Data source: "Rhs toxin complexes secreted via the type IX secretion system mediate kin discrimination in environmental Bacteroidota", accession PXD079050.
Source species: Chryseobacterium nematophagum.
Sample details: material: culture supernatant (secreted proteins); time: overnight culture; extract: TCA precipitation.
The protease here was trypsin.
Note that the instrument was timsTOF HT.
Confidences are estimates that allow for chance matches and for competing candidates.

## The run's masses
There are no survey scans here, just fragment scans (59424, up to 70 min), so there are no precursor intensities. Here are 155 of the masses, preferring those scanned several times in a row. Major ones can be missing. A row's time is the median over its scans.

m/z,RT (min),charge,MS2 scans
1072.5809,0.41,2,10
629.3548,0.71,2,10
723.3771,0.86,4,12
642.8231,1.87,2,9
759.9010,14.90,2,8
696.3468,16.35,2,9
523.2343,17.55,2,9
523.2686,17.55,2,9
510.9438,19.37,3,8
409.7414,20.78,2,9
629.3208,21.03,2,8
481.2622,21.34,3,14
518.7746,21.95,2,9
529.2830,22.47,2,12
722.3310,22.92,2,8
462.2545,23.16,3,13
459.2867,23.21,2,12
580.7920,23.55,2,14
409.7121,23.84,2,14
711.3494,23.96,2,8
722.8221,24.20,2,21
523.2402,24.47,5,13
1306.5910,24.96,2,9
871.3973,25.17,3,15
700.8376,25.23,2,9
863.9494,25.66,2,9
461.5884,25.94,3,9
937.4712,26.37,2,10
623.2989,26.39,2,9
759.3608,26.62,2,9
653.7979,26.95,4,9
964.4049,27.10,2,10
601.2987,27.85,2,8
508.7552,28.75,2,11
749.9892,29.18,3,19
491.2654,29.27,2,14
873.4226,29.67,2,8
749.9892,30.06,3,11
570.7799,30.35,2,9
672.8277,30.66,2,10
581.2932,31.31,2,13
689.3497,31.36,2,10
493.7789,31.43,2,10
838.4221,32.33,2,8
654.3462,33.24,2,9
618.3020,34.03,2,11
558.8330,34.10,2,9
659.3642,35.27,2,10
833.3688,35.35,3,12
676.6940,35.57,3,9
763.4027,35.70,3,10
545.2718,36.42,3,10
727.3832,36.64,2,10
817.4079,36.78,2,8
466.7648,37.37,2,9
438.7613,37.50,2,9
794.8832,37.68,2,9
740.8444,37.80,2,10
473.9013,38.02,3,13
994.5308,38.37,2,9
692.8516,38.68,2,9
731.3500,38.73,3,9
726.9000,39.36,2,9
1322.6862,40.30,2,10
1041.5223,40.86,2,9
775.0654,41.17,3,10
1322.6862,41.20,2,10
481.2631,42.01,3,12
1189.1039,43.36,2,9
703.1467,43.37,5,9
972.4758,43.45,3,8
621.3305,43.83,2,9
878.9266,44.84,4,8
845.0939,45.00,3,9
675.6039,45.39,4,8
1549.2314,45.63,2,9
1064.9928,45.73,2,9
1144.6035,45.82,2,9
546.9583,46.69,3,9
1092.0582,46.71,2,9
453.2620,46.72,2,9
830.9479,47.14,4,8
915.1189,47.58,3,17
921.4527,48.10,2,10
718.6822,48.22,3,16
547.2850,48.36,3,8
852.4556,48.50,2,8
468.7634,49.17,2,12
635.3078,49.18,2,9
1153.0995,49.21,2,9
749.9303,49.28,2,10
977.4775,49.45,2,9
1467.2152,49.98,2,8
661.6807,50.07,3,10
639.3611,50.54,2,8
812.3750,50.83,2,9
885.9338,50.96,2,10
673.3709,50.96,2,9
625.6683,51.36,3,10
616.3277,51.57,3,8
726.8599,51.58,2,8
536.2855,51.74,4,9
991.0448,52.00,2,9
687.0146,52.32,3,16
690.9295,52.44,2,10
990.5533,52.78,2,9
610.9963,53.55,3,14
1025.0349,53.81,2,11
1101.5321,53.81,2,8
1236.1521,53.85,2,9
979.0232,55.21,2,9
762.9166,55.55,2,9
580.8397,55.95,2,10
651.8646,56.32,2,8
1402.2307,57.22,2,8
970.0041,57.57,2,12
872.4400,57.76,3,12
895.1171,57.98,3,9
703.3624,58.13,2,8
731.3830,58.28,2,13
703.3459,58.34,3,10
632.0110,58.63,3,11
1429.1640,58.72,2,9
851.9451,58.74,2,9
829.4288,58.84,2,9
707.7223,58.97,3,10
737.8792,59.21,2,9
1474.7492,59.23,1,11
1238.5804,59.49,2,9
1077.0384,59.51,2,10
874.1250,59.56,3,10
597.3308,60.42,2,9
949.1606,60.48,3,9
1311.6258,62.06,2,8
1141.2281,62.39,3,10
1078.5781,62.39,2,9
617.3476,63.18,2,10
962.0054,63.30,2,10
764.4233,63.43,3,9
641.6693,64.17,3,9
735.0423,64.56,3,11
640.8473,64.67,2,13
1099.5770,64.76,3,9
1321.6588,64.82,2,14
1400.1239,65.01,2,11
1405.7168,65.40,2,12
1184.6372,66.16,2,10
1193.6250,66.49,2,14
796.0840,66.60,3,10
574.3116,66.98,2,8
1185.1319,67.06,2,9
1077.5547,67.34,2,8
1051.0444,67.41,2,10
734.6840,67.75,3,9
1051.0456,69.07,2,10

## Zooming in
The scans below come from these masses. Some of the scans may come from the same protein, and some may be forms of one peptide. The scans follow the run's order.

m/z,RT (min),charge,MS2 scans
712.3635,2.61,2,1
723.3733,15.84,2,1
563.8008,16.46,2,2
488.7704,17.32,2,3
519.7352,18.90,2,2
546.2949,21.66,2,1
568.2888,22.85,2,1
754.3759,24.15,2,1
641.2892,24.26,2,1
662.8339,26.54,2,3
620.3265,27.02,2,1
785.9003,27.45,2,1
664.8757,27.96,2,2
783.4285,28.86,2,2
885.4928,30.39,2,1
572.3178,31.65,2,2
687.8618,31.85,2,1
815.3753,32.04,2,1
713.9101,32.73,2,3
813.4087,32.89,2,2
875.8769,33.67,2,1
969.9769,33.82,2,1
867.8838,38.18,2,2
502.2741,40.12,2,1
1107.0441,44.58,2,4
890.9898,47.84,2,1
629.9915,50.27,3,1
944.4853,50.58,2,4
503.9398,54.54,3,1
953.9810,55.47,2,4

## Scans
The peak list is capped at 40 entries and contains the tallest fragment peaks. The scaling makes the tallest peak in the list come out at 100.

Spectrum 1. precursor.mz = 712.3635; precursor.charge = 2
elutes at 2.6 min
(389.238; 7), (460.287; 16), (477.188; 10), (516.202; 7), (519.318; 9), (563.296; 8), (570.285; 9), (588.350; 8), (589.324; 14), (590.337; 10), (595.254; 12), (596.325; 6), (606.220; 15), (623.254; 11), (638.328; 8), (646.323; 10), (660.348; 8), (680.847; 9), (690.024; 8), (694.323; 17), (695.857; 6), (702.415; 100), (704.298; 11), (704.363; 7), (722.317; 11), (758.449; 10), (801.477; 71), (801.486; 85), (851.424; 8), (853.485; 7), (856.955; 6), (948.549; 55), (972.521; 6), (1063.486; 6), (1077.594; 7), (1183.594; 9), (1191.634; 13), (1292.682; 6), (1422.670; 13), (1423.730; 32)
Putative peptide: MTNEFVLEAITR 0.99
Source protein: NADH-quinone oxidoreductase (D1631_05245, A0A3M7LC70)
Fragment ions: 460.287 [y4]; 589.324 [y5]; 595.254 [a5]; 596.325 [y10²⁺]; 606.220 [b5-NH3]; 623.254 [b5]; 638.328 [y11-NH3²⁺]; 694.323 [a6]; 702.415 [y6]; 722.317 [b6]; 801.486 [y7]; 948.549 [y8]; 1077.594 [y9]; 1191.634 [y10]; 1292.682 [y11]; 1423.730 [p]

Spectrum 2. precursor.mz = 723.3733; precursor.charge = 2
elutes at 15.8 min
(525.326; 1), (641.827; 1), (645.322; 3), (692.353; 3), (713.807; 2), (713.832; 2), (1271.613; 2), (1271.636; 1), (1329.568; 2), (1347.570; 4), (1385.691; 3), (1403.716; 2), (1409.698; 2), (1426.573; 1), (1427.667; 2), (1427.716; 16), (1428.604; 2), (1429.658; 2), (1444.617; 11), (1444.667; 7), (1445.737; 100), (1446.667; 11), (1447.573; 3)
Putative peptide: unknown

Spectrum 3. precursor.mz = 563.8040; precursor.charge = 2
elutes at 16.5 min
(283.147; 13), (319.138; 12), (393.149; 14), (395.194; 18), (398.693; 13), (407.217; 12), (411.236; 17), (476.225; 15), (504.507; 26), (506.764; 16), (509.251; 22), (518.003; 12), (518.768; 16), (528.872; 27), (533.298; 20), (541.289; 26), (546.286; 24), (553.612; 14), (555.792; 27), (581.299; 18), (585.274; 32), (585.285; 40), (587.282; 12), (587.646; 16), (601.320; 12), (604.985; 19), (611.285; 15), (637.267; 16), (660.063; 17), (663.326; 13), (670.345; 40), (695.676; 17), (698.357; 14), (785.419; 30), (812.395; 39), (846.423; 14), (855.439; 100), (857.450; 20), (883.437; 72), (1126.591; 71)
Putative peptide: GQRENINAPK 0.99
Source protein: TerD family protein (D1632_16020, A0A3M7LAJ8)
Fragment ions: 411.236 [y4-H2O]; 585.274 [b5]; 698.357 [b6]; 785.419 [y7]; 812.395 [b7]; 855.439 [a8]; 883.437 [b8]; 1126.591 [p]

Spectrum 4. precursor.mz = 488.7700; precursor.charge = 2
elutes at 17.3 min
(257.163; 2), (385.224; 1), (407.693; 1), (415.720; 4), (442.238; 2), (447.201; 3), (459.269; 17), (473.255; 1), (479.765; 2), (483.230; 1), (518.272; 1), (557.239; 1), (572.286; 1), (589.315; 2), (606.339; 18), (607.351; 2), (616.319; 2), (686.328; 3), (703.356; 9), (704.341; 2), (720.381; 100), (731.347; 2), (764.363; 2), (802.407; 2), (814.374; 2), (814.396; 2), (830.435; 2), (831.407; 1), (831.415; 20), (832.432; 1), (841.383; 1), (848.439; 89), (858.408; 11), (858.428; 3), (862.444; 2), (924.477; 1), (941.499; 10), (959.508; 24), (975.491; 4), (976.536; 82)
Putative peptide: KQNFGQVR 0.99
Source protein: TerD family protein (D1632_16020, A0A3M7LAJ8)
Fragment ions: 257.163 [b2]; 385.224 [y3-NH3]; 442.238 [y4-NH3]; 447.201 [int. QNFG]; 459.269 [y4]; 479.765 [p-H2O²⁺]; 518.272 [b4]; 589.315 [y5-NH3]; 606.339 [y5]; 686.328 [b6-NH3]; 703.356 [b6]; 720.381 [y6]; 831.407 [y7-NH3]; 848.439 [y7]; 976.536 [p]

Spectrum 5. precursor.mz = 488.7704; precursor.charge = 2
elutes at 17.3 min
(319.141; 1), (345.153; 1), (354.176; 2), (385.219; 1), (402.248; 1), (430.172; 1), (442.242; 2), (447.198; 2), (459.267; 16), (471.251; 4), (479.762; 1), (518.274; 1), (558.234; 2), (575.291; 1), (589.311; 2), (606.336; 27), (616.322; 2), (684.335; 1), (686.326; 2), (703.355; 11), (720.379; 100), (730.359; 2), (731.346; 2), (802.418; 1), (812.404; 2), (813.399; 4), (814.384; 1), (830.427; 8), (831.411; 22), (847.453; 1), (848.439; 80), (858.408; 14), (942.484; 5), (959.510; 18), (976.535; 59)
Same precursor as scan 4 and at about the same time. Shared peaks include scan 4's b4, b6, y4, y5, y6 and y7.
Putative peptide: KQNFGQVR 0.99
Source protein: TerD family protein (D1632_16020, A0A3M7LAJ8)
Fragment ions: 319.141 [int. NFG]; 354.176 [b3-NH3]; 385.219 [y3-NH3]; 402.248 [y3]; 442.242 [y4-NH3]; 447.198 [int. QNFG]; 459.267 [y4]; 479.762 [p-H2O²⁺]; 518.274 [b4]; 575.291 [b5]; 589.311 [y5-NH3]; 606.336 [y5]; 686.326 [b6-NH3]; 703.355 [b6]; 720.379 [y6]; 802.418 [b7]; 831.411 [y7-NH3]; 848.439 [y7]; 976.535 [p]

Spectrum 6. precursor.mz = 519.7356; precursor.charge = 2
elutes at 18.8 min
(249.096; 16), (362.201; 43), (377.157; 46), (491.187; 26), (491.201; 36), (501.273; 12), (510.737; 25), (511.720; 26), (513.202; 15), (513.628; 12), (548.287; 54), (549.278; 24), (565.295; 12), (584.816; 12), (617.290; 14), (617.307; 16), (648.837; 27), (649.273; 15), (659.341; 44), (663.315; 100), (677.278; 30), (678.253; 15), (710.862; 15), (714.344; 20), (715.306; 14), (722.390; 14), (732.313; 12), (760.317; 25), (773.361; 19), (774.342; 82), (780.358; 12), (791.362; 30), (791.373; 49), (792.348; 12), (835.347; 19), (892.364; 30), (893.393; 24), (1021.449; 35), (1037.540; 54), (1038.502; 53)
Putative peptide: no reliable match

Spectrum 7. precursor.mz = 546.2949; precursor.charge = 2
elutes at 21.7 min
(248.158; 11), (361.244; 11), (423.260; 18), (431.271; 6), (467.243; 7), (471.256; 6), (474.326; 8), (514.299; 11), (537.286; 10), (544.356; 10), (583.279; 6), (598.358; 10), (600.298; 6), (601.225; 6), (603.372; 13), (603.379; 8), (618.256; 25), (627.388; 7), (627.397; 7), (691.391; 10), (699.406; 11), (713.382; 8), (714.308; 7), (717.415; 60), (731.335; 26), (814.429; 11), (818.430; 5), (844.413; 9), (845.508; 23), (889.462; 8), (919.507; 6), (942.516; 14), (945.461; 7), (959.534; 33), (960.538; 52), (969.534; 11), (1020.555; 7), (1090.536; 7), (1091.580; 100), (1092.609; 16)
Putative peptide: MDKNEILTK 0.99
Source protein: Acyl carrier protein (D1632_03450, A0A3M7LHG2)
Fragment ions: 248.158 [y2]; 361.244 [y3]; 423.260 [y7²⁺]; 474.326 [y4]; 537.286 [p-H2O²⁺]; 601.225 [b5-NH3]; 603.372 [y5]; 618.256 [b5]; 699.406 [y6-H2O]; 714.308 [b6-NH3]; 717.415 [y6]; 731.335 [b6]; 844.413 [b7]; 845.508 [y7]; 942.516 [y8-H2O]; 945.461 [b8]; 960.538 [y8]; 1091.580 [p]

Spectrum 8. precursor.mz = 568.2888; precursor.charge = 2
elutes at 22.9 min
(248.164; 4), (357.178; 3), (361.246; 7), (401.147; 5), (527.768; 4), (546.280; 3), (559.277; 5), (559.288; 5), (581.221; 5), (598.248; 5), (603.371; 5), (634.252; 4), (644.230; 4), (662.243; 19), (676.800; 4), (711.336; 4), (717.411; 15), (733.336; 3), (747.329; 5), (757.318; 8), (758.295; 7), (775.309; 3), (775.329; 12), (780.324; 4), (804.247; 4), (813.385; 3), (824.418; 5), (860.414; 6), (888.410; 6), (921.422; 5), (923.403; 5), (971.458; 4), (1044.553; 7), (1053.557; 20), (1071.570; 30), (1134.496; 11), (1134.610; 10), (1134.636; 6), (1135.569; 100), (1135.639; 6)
Relative to scan 7, this peptide measures about 43.99 Da heavier. Recurring here: scan 7's y2, y3, y5 and y6. Moved by the same mass: that scan's b5 to 662.243, b6 to 775.329, b7 to 888.410.
Putative peptide: (+27.99)-M(+15.99)DKNEILTK 0.75; alternatively M(+15.99)DK(+27.99)NEILTK 0.10
Same sequence; the site is what is uncertain.
Source protein: Acyl carrier protein (D1632_03450, A0A3M7LHG2)
Fragment ions under the best match: 248.164 [y2]; 357.178 [int. NEI]; 361.246 [y3]; 401.147 [b3-H2O]; 559.277 [p-H2O²⁺]; 598.248 [b5-CH4SO]; 603.371 [y5]; 634.252 [a5]; 644.230 [b5-H2O]; 662.243 [b5]; 717.411 [y6]; 747.329 [a6]; 757.318 [b6-H2O]; 758.295 [b6-NH3]; 775.329 [b6]; 824.418 [b7-CH4SO]; 860.414 [a7]; 888.410 [b7]; 971.458 [b8-H2O]; 1135.569 [p]

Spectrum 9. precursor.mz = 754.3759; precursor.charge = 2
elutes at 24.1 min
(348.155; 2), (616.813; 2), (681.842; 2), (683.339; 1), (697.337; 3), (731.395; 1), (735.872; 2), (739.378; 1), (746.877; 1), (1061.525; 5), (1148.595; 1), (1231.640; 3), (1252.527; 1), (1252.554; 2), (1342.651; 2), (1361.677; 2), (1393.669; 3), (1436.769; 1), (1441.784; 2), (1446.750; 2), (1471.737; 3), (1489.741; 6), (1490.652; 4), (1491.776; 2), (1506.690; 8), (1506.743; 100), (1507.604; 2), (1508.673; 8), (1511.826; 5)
Putative peptide: FEAVGSGQ(+0.98)REGLEK 0.55
Source protein: TerD family protein (D1632_16020, A0A3M7LAJ8), if the peptide is right
Fragment ions: 348.155 [b3]; 731.395 [y6]; 1061.525 [y10]; 1231.640 [y12]; 1342.651 [y13-H2O]

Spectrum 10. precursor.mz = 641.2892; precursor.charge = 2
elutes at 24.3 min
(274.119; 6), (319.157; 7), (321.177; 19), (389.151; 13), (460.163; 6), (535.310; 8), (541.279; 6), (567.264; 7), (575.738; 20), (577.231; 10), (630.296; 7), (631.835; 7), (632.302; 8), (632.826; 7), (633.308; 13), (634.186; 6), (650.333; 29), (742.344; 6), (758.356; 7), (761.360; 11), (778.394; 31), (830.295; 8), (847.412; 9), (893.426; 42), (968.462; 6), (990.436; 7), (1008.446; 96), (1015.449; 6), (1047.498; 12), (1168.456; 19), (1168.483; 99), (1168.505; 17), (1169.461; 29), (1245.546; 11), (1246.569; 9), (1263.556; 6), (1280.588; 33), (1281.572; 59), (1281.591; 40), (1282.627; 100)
Putative peptide: LDHFTQDDYK 0.60
Source protein: Lipoprotein (D1632_01040, A0A3M7LCV5), if the peptide is right
Fragment ions: 575.738 [y9-H2O²⁺]; 742.344 [b6]; 1168.483 [y9]; 1281.572 [p]

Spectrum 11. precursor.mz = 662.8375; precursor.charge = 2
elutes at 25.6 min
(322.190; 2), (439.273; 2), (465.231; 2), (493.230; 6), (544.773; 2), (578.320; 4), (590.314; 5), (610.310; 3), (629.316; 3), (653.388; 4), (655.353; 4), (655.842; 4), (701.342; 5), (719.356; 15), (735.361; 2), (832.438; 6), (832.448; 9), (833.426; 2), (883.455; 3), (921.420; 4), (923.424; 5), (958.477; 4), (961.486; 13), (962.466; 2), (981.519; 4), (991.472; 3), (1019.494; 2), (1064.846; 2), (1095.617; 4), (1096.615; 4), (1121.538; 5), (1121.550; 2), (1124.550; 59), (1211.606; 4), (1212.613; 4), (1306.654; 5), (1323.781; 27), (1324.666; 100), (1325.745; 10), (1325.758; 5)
Putative peptide: SIYELEKEEGK 0.99
Source protein: Lipoprotein (D1632_01040, A0A3M7LCV5)
Fragment ions: 465.231 [a4]; 493.230 [b4]; 590.314 [y5]; 610.310 [y10-H2O²⁺]; 701.342 [y6-H2O]; 719.356 [y6]; 735.361 [b6]; 832.438 [y7]; 961.486 [y8]; 1121.538 [b9]; 1124.550 [y9]; 1324.666 [p]

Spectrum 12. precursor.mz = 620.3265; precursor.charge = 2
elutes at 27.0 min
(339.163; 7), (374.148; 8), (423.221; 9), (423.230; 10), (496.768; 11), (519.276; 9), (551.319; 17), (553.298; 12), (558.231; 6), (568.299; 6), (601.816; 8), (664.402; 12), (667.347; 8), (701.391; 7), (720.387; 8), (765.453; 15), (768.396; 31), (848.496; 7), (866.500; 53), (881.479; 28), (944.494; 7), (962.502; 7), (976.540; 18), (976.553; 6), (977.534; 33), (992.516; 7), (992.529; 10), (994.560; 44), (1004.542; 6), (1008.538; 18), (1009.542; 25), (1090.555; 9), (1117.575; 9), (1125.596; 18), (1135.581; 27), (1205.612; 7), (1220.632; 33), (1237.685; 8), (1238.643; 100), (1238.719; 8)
Putative peptide: NMQTTLKFEK 0.99
Source protein: Lipoprotein (D1632_01040, A0A3M7LCV5)
Fragment ions: 374.148 [b3]; 423.221 [y3]; 551.319 [y4]; 558.231 [b5-H2O]; 664.402 [y5]; 765.453 [y6]; 848.496 [y7-H2O]; 866.500 [y7]; 976.540 [y8-H2O]; 977.534 [y8-NH3]; 994.560 [y8]; 1125.596 [y9]

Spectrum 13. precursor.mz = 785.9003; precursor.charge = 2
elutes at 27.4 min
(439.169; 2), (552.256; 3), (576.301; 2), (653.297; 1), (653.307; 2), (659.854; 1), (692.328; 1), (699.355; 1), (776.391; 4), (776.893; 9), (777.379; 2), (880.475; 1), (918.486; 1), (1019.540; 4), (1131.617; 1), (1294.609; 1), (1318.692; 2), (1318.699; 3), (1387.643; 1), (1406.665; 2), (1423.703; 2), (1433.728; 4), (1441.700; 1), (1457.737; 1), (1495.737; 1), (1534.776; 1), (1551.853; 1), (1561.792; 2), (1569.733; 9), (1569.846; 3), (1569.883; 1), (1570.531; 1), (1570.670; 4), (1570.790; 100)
Putative peptide: HDWITKVDDNTVK 0.99
Source protein: Lipoprotein (D1632_01040, A0A3M7LCV5)
Fragment ions: 439.169 [b3]; 552.256 [b4]; 576.301 [y5]; 653.307 [b5]; 659.854 [y11²⁺]; 776.893 [p-H2O²⁺]; 777.379 [p-NH3²⁺]; 880.475 [b7]; 918.486 [y8]; 1019.540 [y9]; 1318.699 [y11]; 1406.665 [b12-H2O]; 1433.728 [y12]; 1570.790 [p]

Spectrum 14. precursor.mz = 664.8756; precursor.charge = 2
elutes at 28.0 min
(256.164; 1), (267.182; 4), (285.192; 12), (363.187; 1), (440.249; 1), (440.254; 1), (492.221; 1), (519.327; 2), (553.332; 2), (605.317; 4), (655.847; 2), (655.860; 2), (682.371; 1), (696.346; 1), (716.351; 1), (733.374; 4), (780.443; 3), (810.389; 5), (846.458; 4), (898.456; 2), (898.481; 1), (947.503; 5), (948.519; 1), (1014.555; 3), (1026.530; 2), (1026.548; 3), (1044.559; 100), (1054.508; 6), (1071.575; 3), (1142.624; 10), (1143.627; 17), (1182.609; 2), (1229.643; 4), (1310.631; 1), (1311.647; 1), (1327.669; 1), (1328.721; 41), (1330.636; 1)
Putative peptide: GKVPTLQIESEK 0.99
Source protein: META domain-containing protein (D1632_12950, A0A3M7LAD6)
Fragment ions: 267.182 [b3-H2O]; 285.192 [b3]; 363.187 [y3]; 440.249 [int. PTLQ]; 553.332 [int. PTLQI]; 605.317 [y5]; 716.351 [y6-NH3]; 733.374 [y6]; 846.458 [y7]; 947.503 [y8]; 1026.548 [y9-H2O]; 1044.559 [y9]; 1143.627 [y10]

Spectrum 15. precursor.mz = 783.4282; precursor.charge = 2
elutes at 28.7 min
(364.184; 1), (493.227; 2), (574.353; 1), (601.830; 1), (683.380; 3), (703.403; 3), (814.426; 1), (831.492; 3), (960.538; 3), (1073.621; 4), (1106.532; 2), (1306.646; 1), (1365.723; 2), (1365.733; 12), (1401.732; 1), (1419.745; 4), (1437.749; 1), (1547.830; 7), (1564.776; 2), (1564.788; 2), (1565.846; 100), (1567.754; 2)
Compared with scan 11, the neutral mass is about 241.18 Da heavier. Shared peaks include that scan's b4. Shifted by that mass: that scan's y5 to 831.492 (y7 here), y6 to 960.538 (y8 here), y7 to 1073.621 (y9 here), y9 to 1365.723 (y11 here).
Putative peptide: SIYELEKEEGKLK 0.99
Source protein: Lipoprotein (D1632_01040, A0A3M7LCV5)
Fragment ions: 364.184 [b3]; 493.227 [b4]; 574.353 [y5]; 601.830 [y10²⁺]; 683.380 [y11²⁺]; 703.403 [y6]; 831.492 [y7]; 960.538 [y8]; 1073.621 [y9]; 1306.646 [b11]; 1365.723 [y11]; 1401.732 [b12-H2O]; 1419.745 [b12]; 1565.846 [p]

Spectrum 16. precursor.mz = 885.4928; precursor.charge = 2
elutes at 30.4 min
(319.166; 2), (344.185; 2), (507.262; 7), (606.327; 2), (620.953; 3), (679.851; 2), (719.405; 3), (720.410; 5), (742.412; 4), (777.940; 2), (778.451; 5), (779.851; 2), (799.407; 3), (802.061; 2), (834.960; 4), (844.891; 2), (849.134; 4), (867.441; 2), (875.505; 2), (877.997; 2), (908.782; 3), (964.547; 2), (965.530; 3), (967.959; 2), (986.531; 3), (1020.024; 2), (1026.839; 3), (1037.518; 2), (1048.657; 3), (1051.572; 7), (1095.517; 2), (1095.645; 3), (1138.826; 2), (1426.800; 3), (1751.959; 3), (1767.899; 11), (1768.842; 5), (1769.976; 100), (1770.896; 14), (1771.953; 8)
Putative peptide: TNKYVISGNKLELYK 0.90
Source protein: META domain-containing protein (D1632_12950, A0A3M7LAD6)
Fragment ions: 507.262 [b4]; 606.327 [b5]; 719.405 [b6]; 777.940 [y13²⁺]; 834.960 [y14²⁺]; 964.547 [y8]; 1051.572 [y9]; 1426.800 [y12]; 1769.976 [p]

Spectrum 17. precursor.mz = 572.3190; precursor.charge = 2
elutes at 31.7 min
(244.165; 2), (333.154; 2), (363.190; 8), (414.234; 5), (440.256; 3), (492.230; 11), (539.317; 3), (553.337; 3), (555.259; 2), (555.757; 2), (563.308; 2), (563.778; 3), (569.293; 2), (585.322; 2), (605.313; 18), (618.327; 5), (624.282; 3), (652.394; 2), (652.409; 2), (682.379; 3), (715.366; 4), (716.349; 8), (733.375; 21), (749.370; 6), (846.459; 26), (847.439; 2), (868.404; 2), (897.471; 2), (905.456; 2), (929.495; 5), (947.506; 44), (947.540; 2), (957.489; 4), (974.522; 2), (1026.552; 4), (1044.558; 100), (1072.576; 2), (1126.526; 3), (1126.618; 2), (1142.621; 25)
Against scan 14, this peptide measures about 185.11 Da lighter. Shared peaks include that scan's y3, y5, y6, y7, y8 and y9.
Putative peptide: VPTLQIESEK 0.99
Source protein: META domain-containing protein (D1632_12950, A0A3M7LAD6)
Fragment ions: 363.190 [y3]; 492.230 [y4]; 539.317 [b5]; 553.337 [int. PTLQI]; 563.308 [p-H2O²⁺]; 605.313 [y5]; 652.409 [b6]; 682.379 [int. PTLQIE]; 715.366 [y6-H2O]; 716.349 [y6-NH3]; 733.375 [y6]; 846.459 [y7]; 929.495 [y8-H2O]; 947.506 [y8]; 1026.552 [y9-H2O]; 1044.558 [y9]

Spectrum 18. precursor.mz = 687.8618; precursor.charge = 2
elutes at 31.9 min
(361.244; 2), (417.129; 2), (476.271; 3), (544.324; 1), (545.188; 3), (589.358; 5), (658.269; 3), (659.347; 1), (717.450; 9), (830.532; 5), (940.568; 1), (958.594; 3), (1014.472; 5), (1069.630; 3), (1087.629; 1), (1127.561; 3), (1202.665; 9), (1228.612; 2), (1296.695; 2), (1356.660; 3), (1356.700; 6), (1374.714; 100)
Putative peptide: GDDEQIKIDLTK 0.99
Source protein: TerD family protein (D1632_16020, A0A3M7LAJ8)
Fragment ions: 361.244 [y3]; 417.129 [b4]; 476.271 [y4]; 544.324 [y9²⁺]; 545.188 [b5]; 589.358 [y5]; 658.269 [b6]; 659.347 [y11²⁺]; 717.450 [y6]; 830.532 [y7]; 958.594 [y8]; 1014.472 [b9]; 1069.630 [y9-H2O]; 1087.629 [y9]; 1127.561 [b10]; 1202.665 [y10]; 1228.612 [b11]; 1374.714 [p]

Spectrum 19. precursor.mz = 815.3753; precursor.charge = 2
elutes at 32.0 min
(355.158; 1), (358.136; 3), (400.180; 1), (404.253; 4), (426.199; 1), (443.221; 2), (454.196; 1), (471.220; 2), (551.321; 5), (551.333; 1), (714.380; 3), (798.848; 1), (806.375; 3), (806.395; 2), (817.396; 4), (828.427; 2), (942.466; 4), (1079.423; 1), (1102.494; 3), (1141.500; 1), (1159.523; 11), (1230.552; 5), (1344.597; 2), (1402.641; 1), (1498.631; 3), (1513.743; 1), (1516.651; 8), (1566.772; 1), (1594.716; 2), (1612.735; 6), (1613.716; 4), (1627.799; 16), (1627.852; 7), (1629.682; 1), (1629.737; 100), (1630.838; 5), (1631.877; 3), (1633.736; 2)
Putative peptide: IN(+0.98)GNAGC(+57.02)NNYFGTVK 0.98
Source protein: META domain-containing protein (D1632_12950, A0A3M7LAD6)
Fragment ions: 358.136 [int. N(+0.98)GNA]; 400.180 [b4]; 404.253 [y4]; 454.196 [b5-NH3]; 471.220 [b5]; 551.321 [y5]; 714.380 [y6]; 806.375 [p-H2O²⁺]; 828.427 [y7]; 942.466 [y8]; 1079.423 [b10]; 1102.494 [y9]; 1141.500 [y10-H2O]; 1159.523 [y10]; 1230.552 [y11]; 1344.597 [y12]; 1498.631 [y14-H2O]; 1516.651 [y14]; 1629.737 [p]

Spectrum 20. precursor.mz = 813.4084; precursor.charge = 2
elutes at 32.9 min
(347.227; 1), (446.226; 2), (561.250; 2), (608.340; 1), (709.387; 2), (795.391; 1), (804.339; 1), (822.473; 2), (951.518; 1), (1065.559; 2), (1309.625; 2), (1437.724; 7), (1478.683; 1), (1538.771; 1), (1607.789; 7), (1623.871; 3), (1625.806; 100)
Putative peptide: STKEDNELTNFSIK 0.99
Source protein: Lipoprotein (D1632_01040, A0A3M7LCV5)
Fragment ions: 347.227 [y3]; 446.226 [b4]; 561.250 [b5]; 608.340 [y5]; 709.387 [y6]; 804.339 [b7]; 822.473 [y7]; 951.518 [y8]; 1065.559 [y9]; 1309.625 [y11]; 1437.724 [y12]; 1538.771 [y13]; 1625.806 [p]

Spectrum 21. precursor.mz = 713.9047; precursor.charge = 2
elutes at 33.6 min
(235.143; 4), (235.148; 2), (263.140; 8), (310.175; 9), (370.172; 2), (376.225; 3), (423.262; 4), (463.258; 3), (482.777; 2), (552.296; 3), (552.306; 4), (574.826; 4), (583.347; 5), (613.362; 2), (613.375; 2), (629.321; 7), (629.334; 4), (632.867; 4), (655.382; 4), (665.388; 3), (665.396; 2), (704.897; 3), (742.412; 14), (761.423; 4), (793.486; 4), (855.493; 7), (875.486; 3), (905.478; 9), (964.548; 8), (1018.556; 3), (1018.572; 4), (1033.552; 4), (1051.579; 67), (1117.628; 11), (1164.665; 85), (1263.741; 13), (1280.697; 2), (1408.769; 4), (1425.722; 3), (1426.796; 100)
Compared with scan 16, this peptide measures about 343.18 Da lighter. The peaks in common include scan 16's y8 and y9. Moved by the same mass: that scan's b6 to 376.225 (b3 here).
Putative peptide: YVISGNKLELYK 0.99
Source protein: META domain-containing protein (D1632_12950, A0A3M7LAD6)
Fragment ions: 235.143 [a2]; 263.140 [b2]; 310.175 [y2]; 376.225 [b3]; 423.262 [y3]; 463.258 [b4]; 482.777 [y8²⁺]; 552.306 [y4]; 665.388 [y5]; 704.897 [p-H2O²⁺]; 793.486 [y6]; 964.548 [y8]; 1051.579 [y9]; 1117.628 [b10]; 1164.665 [y10]; 1263.741 [y11]; 1280.697 [b11]; 1426.796 [p]

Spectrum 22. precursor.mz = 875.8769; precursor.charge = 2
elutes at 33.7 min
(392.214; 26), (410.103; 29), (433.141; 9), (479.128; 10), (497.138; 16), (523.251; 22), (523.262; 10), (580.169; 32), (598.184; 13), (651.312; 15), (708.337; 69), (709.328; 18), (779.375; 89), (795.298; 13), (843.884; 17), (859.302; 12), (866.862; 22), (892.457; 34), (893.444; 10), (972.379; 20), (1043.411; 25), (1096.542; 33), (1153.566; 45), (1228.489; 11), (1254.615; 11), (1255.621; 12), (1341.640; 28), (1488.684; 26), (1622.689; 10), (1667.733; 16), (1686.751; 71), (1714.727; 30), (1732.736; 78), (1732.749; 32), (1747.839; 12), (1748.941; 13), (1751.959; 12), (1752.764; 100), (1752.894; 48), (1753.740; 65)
Putative peptide: M(+15.99)DM(+15.99)STGGFLAGQMGSTK 0.99
Source protein: META domain-containing protein (D1632_12950, A0A3M7LAD6)
Fragment ions: 392.214 [y4]; 410.103 [b3]; 433.141 [b4-CH4SO]; 479.128 [b4-H2O]; 497.138 [b4]; 523.251 [y5]; 580.169 [b5-H2O]; 598.184 [b5]; 651.312 [y6]; 708.337 [y7]; 779.375 [y8]; 795.298 [b8-CH4SO]; 859.302 [b8]; 866.862 [p-H2O²⁺]; 892.457 [y9]; 972.379 [b9]; 1043.411 [b10]; 1096.542 [y11]; 1153.566 [y12]; 1228.489 [b12]; 1254.615 [y13]; 1255.621 [y13+i]; 1341.640 [y14]; 1488.684 [y15]

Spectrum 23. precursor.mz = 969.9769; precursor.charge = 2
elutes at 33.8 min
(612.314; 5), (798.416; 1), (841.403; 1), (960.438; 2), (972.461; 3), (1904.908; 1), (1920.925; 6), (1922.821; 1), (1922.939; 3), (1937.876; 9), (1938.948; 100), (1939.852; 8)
Putative peptide: EKNANGNWLNSVPNPER 0.60
Source protein: Extracellular endo-alpha-(1->5)-L-arabinanase C-terminal domain-containing protein (D1632_10885, A0A3M7LEZ5), if the peptide is right
Fragment ions: 612.314 [y5]; 798.416 [y7]; 841.403 [y15²⁺]; 1938.948 [p]

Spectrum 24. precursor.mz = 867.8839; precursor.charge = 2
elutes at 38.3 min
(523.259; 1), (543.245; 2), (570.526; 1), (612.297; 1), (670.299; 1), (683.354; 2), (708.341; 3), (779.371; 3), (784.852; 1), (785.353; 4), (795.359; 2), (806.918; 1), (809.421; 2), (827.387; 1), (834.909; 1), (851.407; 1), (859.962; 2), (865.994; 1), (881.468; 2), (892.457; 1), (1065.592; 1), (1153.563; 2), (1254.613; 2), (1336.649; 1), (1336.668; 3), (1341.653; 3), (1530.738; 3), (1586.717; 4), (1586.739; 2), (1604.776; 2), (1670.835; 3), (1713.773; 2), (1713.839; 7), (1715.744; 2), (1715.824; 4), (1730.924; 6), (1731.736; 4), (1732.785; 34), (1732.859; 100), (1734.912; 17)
Relative to scan 22, the neutral mass is about 15.99 Da lighter. The peaks in common include scan 22's y5, y7, y8, y9, y12, y13 and y14.
Putative peptide: M(+15.99)DMSTGGFLAGQMGSTK 0.55; alternatively MDM(+15.99)STGGFLAGQMGSTK 0.35
Same sequence; the site is what is uncertain.
Source protein: META domain-containing protein (D1632_12950, A0A3M7LAD6)
Fragment ions under the best match: 523.259 [y5]; 708.341 [y7]; 779.371 [y8]; 785.353 [y16-H2O²⁺]; 892.457 [y9]; 1153.563 [y12]; 1254.613 [y13]; 1341.653 [y14]

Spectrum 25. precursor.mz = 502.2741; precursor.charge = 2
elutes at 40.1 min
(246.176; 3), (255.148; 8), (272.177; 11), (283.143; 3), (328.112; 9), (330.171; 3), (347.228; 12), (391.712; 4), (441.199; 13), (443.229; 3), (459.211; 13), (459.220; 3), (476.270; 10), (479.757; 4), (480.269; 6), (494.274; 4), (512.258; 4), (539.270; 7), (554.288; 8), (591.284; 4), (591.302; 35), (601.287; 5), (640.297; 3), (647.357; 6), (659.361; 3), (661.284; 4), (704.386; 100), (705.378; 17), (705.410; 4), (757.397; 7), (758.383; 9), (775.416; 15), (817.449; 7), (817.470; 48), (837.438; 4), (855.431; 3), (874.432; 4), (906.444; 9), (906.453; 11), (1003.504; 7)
Putative peptide: WILDETVK 0.99
Source protein: META domain-containing protein (D1632_12950, A0A3M7LAD6)
Fragment ions: 246.176 [y2]; 272.177 [a2]; 347.228 [y3]; 459.211 [int. LDET]; 476.270 [y4]; 591.302 [y5]; 704.386 [y6]; 758.383 [b6]; 817.470 [y7]

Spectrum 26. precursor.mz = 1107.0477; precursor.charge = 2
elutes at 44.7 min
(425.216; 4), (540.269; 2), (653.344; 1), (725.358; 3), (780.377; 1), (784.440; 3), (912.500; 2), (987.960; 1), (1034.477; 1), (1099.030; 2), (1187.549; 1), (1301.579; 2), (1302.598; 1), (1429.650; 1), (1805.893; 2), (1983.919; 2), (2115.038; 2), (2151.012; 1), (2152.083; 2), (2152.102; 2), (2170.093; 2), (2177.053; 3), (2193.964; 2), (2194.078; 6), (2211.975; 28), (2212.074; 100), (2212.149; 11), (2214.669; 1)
Putative peptide: VLTIDEIQNSNNFSNVYSR 0.90
Source protein: Gingipain domain-containing protein (D1632_07895, A0A3M7L9W7)
Fragment ions: 425.216 [y3]; 653.344 [b6-H2O]; 725.358 [y6]; 784.440 [b7]; 912.500 [b8]; 1187.549 [y10]; 1301.579 [y11]; 1429.650 [y12]; 1983.919 [y17-NH3]

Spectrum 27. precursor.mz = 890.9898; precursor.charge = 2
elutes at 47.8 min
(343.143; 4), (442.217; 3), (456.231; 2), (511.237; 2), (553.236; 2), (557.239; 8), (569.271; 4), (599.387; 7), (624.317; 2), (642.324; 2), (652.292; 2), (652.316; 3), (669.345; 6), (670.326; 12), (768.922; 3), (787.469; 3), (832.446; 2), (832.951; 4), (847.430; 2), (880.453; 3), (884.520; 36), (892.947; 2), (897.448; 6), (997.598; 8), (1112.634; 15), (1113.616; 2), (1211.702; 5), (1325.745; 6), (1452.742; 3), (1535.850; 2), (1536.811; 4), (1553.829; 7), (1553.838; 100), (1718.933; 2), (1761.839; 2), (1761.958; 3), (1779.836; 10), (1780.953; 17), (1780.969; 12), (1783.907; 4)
Putative peptide: VQPMNVDLPSTPLITR 0.99
Source protein: Gingipain domain-containing protein (D1632_07895, A0A3M7L9W7)
Fragment ions: 343.143 [int. PMN]; 456.231 [b4]; 557.239 [int. PMNVD]; 599.387 [y5]; 652.316 [b6-NH3]; 669.345 [b6]; 670.326 [int. PMNVDL]; 787.469 [y7]; 832.446 [y15-H2O²⁺]; 832.951 [y15-H2O²⁺+i]; 884.520 [y8]; 897.448 [b8]; 997.598 [y9]; 1112.634 [y10]; 1211.702 [y11]; 1325.745 [y12]; 1536.811 [y14-NH3]; 1553.838 [y14]; 1780.969 [p]

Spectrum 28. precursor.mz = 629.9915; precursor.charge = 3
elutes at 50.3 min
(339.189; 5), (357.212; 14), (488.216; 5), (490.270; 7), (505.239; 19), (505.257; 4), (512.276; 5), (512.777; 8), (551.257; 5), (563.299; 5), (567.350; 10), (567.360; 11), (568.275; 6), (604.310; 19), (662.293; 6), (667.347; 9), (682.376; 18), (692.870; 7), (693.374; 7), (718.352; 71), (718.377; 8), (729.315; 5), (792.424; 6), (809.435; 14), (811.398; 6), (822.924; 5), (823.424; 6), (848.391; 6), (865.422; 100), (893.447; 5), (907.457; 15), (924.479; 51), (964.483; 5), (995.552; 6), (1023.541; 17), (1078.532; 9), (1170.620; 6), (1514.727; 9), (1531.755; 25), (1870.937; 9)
Putative peptide: DKLPIDQNVFNVWDGK 0.99
Source protein: Lipoprotein (D1632_01040, A0A3M7LCV5)
Fragment ions: 357.212 [b3]; 488.216 [y4-NH3]; 505.239 [y4]; 512.276 [b9²⁺]; 567.350 [b5]; 568.275 [int. PIDQN]; 604.310 [y5]; 682.376 [b6]; 718.352 [y6]; 792.424 [b7-H2O]; 822.924 [y14²⁺]; 823.424 [y14²⁺+i]; 848.391 [y7-NH3]; 865.422 [y7]; 907.457 [b8-NH3]; 924.479 [b8]; 964.483 [y8]; 995.552 [a9]; 1023.541 [b9]; 1078.532 [y9]; 1170.620 [b10]; 1514.727 [y13-NH3]; 1531.755 [y13]

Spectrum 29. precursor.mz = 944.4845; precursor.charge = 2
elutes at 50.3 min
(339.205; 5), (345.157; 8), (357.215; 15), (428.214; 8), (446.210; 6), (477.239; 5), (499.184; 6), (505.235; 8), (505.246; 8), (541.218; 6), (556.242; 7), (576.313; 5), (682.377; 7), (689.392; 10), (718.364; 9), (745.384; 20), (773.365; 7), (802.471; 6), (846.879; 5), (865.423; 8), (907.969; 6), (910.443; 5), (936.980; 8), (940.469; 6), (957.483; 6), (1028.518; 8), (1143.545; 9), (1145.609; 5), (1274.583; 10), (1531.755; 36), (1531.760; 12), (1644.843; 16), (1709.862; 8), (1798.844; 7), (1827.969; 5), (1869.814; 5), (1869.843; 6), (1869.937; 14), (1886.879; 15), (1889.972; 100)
The same neutral mass as scan 28, at another charge and at about the same time. The peaks in common include that scan's b3, b6, y4, y6, y7 and y13.
Putative peptide: DKLPIDQNVFNVWDGK 0.90
Source protein: Lipoprotein (D1632_01040, A0A3M7LCV5)
Fragment ions: 339.205 [b3-H2O]; 357.215 [b3]; 505.235 [y4]; 682.377 [b6]; 718.364 [y6]; 865.423 [y7]; 1531.755 [y13]; 1644.843 [y14]
Probable second peptide in the scan: GYDYIMDANSSAFIYR [z=2] - 499.184 [b4]; 957.483 [y8]; 1028.518 [y9]; 1143.545 [y10]; 1274.583 [y11]

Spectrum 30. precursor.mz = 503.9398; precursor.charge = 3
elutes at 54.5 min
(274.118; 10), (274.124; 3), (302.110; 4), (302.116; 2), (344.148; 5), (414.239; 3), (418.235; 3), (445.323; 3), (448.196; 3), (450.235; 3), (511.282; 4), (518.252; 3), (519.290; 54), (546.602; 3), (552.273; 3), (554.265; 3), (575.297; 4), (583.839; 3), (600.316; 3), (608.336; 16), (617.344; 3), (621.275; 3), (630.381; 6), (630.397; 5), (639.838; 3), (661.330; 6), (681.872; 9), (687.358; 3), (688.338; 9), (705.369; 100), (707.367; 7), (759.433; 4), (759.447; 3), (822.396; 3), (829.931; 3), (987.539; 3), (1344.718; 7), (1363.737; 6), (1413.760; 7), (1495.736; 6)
Putative peptide: FFLDDLENALGKK 0.90
Source protein: GerMN domain-containing protein (D1631_16630, A0A3M7TJH3)
Fragment ions: 445.323 [y4]; 608.336 [y11²⁺]; 630.397 [y6]; 681.872 [y12²⁺]; 759.433 [y7]; 987.539 [y9]; 1344.718 [y12-H2O]

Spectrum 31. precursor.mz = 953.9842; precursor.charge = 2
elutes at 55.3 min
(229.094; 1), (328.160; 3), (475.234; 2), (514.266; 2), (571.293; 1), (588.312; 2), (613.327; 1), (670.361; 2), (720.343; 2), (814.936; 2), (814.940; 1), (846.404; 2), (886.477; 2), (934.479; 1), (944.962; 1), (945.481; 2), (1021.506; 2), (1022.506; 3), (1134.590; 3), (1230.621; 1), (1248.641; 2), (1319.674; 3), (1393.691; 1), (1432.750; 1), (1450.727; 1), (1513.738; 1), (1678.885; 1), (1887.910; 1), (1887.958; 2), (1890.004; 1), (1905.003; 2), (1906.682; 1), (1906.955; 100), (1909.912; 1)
Putative peptide: NNVFLANLSTIDDTIEK 0.90
Source protein: Uncharacterized protein (D1632_08690, A0A3M7LA83)
Fragment ions: 229.094 [b2]; 328.160 [b3]; 475.234 [b4]; 571.293 [b5-NH3]; 588.312 [b5]; 720.343 [y6]; 886.477 [b8]; 934.479 [y8]; 945.481 [p-NH3²⁺]; 1021.506 [y9]; 1022.506 [y9+i]; 1134.590 [y10]; 1230.621 [y11-H2O]; 1248.641 [y11]; 1319.674 [y12]; 1432.750 [y13]; 1678.885 [y15]

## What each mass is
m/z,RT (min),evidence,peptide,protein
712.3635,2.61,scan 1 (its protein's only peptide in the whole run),MTNEFVLEAITR,NADH-quinone oxidoreductase (A0A3M7LC70) (rests on one peptide)
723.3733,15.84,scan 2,unassigned,-
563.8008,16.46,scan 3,GQRENINAPK,TerD family protein (A0A3M7LAJ8)
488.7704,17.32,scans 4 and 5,KQNFGQVR,TerD family protein (A0A3M7LAJ8)
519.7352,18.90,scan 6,unassigned,-
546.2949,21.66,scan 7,MDKNEILTK,Acyl carrier protein (A0A3M7LHG2)
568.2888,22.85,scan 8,(+27.99)-M(+15.99)DKNEILTK (site uncertain),Acyl carrier protein (A0A3M7LHG2)
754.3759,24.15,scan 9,FEAVGSGQ(+0.98)REGLEK (uncertain),"TerD family protein (A0A3M7LAJ8), if the peptide is right"
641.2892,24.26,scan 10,LDHFTQDDYK (uncertain),"Lipoprotein (A0A3M7LCV5), if the peptide is right"
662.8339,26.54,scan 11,SIYELEKEEGK,Lipoprotein (A0A3M7LCV5)
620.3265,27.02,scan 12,NMQTTLKFEK,Lipoprotein (A0A3M7LCV5)
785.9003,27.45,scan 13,HDWITKVDDNTVK,Lipoprotein (A0A3M7LCV5)
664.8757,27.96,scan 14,GKVPTLQIESEK,META domain-containing protein (A0A3M7LAD6)
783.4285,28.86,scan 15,SIYELEKEEGKLK,Lipoprotein (A0A3M7LCV5)
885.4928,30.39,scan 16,TNKYVISGNKLELYK,META domain-containing protein (A0A3M7LAD6)
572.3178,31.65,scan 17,VPTLQIESEK,META domain-containing protein (A0A3M7LAD6)
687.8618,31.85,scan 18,GDDEQIKIDLTK,TerD family protein (A0A3M7LAJ8)
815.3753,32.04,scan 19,IN(+0.98)GNAGC(+57.02)NNYFGTVK,META domain-containing protein (A0A3M7LAD6)
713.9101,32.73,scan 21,YVISGNKLELYK,META domain-containing protein (A0A3M7LAD6)
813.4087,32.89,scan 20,STKEDNELTNFSIK,Lipoprotein (A0A3M7LCV5)
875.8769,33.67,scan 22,M(+15.99)DM(+15.99)STGGFLAGQMGSTK,META domain-containing protein (A0A3M7LAD6)
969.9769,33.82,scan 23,EKNANGNWLNSVPNPER (uncertain),"Extracellular endo-alpha-(1->5)-L-arabinanase C-terminal domain-containing protein (A0A3M7LEZ5), if the peptide is right"
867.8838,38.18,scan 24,M(+15.99)DMSTGGFLAGQMGSTK (site uncertain),META domain-containing protein (A0A3M7LAD6)
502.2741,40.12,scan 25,WILDETVK,META domain-containing protein (A0A3M7LAD6)
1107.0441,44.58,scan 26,VLTIDEIQNSNNFSNVYSR,Gingipain domain-containing protein (A0A3M7L9W7)
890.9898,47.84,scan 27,VQPMNVDLPSTPLITR,Gingipain domain-containing protein (A0A3M7L9W7)
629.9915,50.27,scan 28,DKLPIDQNVFNVWDGK,Lipoprotein (A0A3M7LCV5)
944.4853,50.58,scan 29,DKLPIDQNVFNVWDGK,Lipoprotein (A0A3M7LCV5)
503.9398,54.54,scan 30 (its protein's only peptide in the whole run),FFLDDLENALGKK,GerMN domain-containing protein (A0A3M7TJH3) (rests on one peptide)
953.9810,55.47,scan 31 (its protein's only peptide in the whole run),NNVFLANLSTIDDTIEK,Uncharacterized protein (A0A3M7LA83) (rests on one peptide)

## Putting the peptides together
- Scans 3, 4, 5 and 18: 3 peptides of TerD family protein (D1632_16020, A0A3M7LAJ8). These scans cover residues 8-17, 82-93 and 114-121 of its 184 residues. Scan 9 may belong here too.
- Scans 11, 12, 13, 15, 20, 28 and 29: 6 peptides of Lipoprotein (D1632_01040, A0A3M7LCV5). These scans cover residues 72-84, 101-114, 133-148, 191-200 and 209-221 of its 249 residues. Scan 10 may belong here too.
- Scans 14, 16, 17, 19, 21, 22, 24 and 25: 7 peptides of META domain-containing protein (D1632_12950, A0A3M7LAD6). These scans cover residues 40-91 and 110-124 of its 136 residues.
- Scans 26 and 27: 2 peptides of Gingipain domain-containing protein (D1632_07895, A0A3M7L9W7). These scans cover residues 298-313 and 810-828 of its 1307 residues.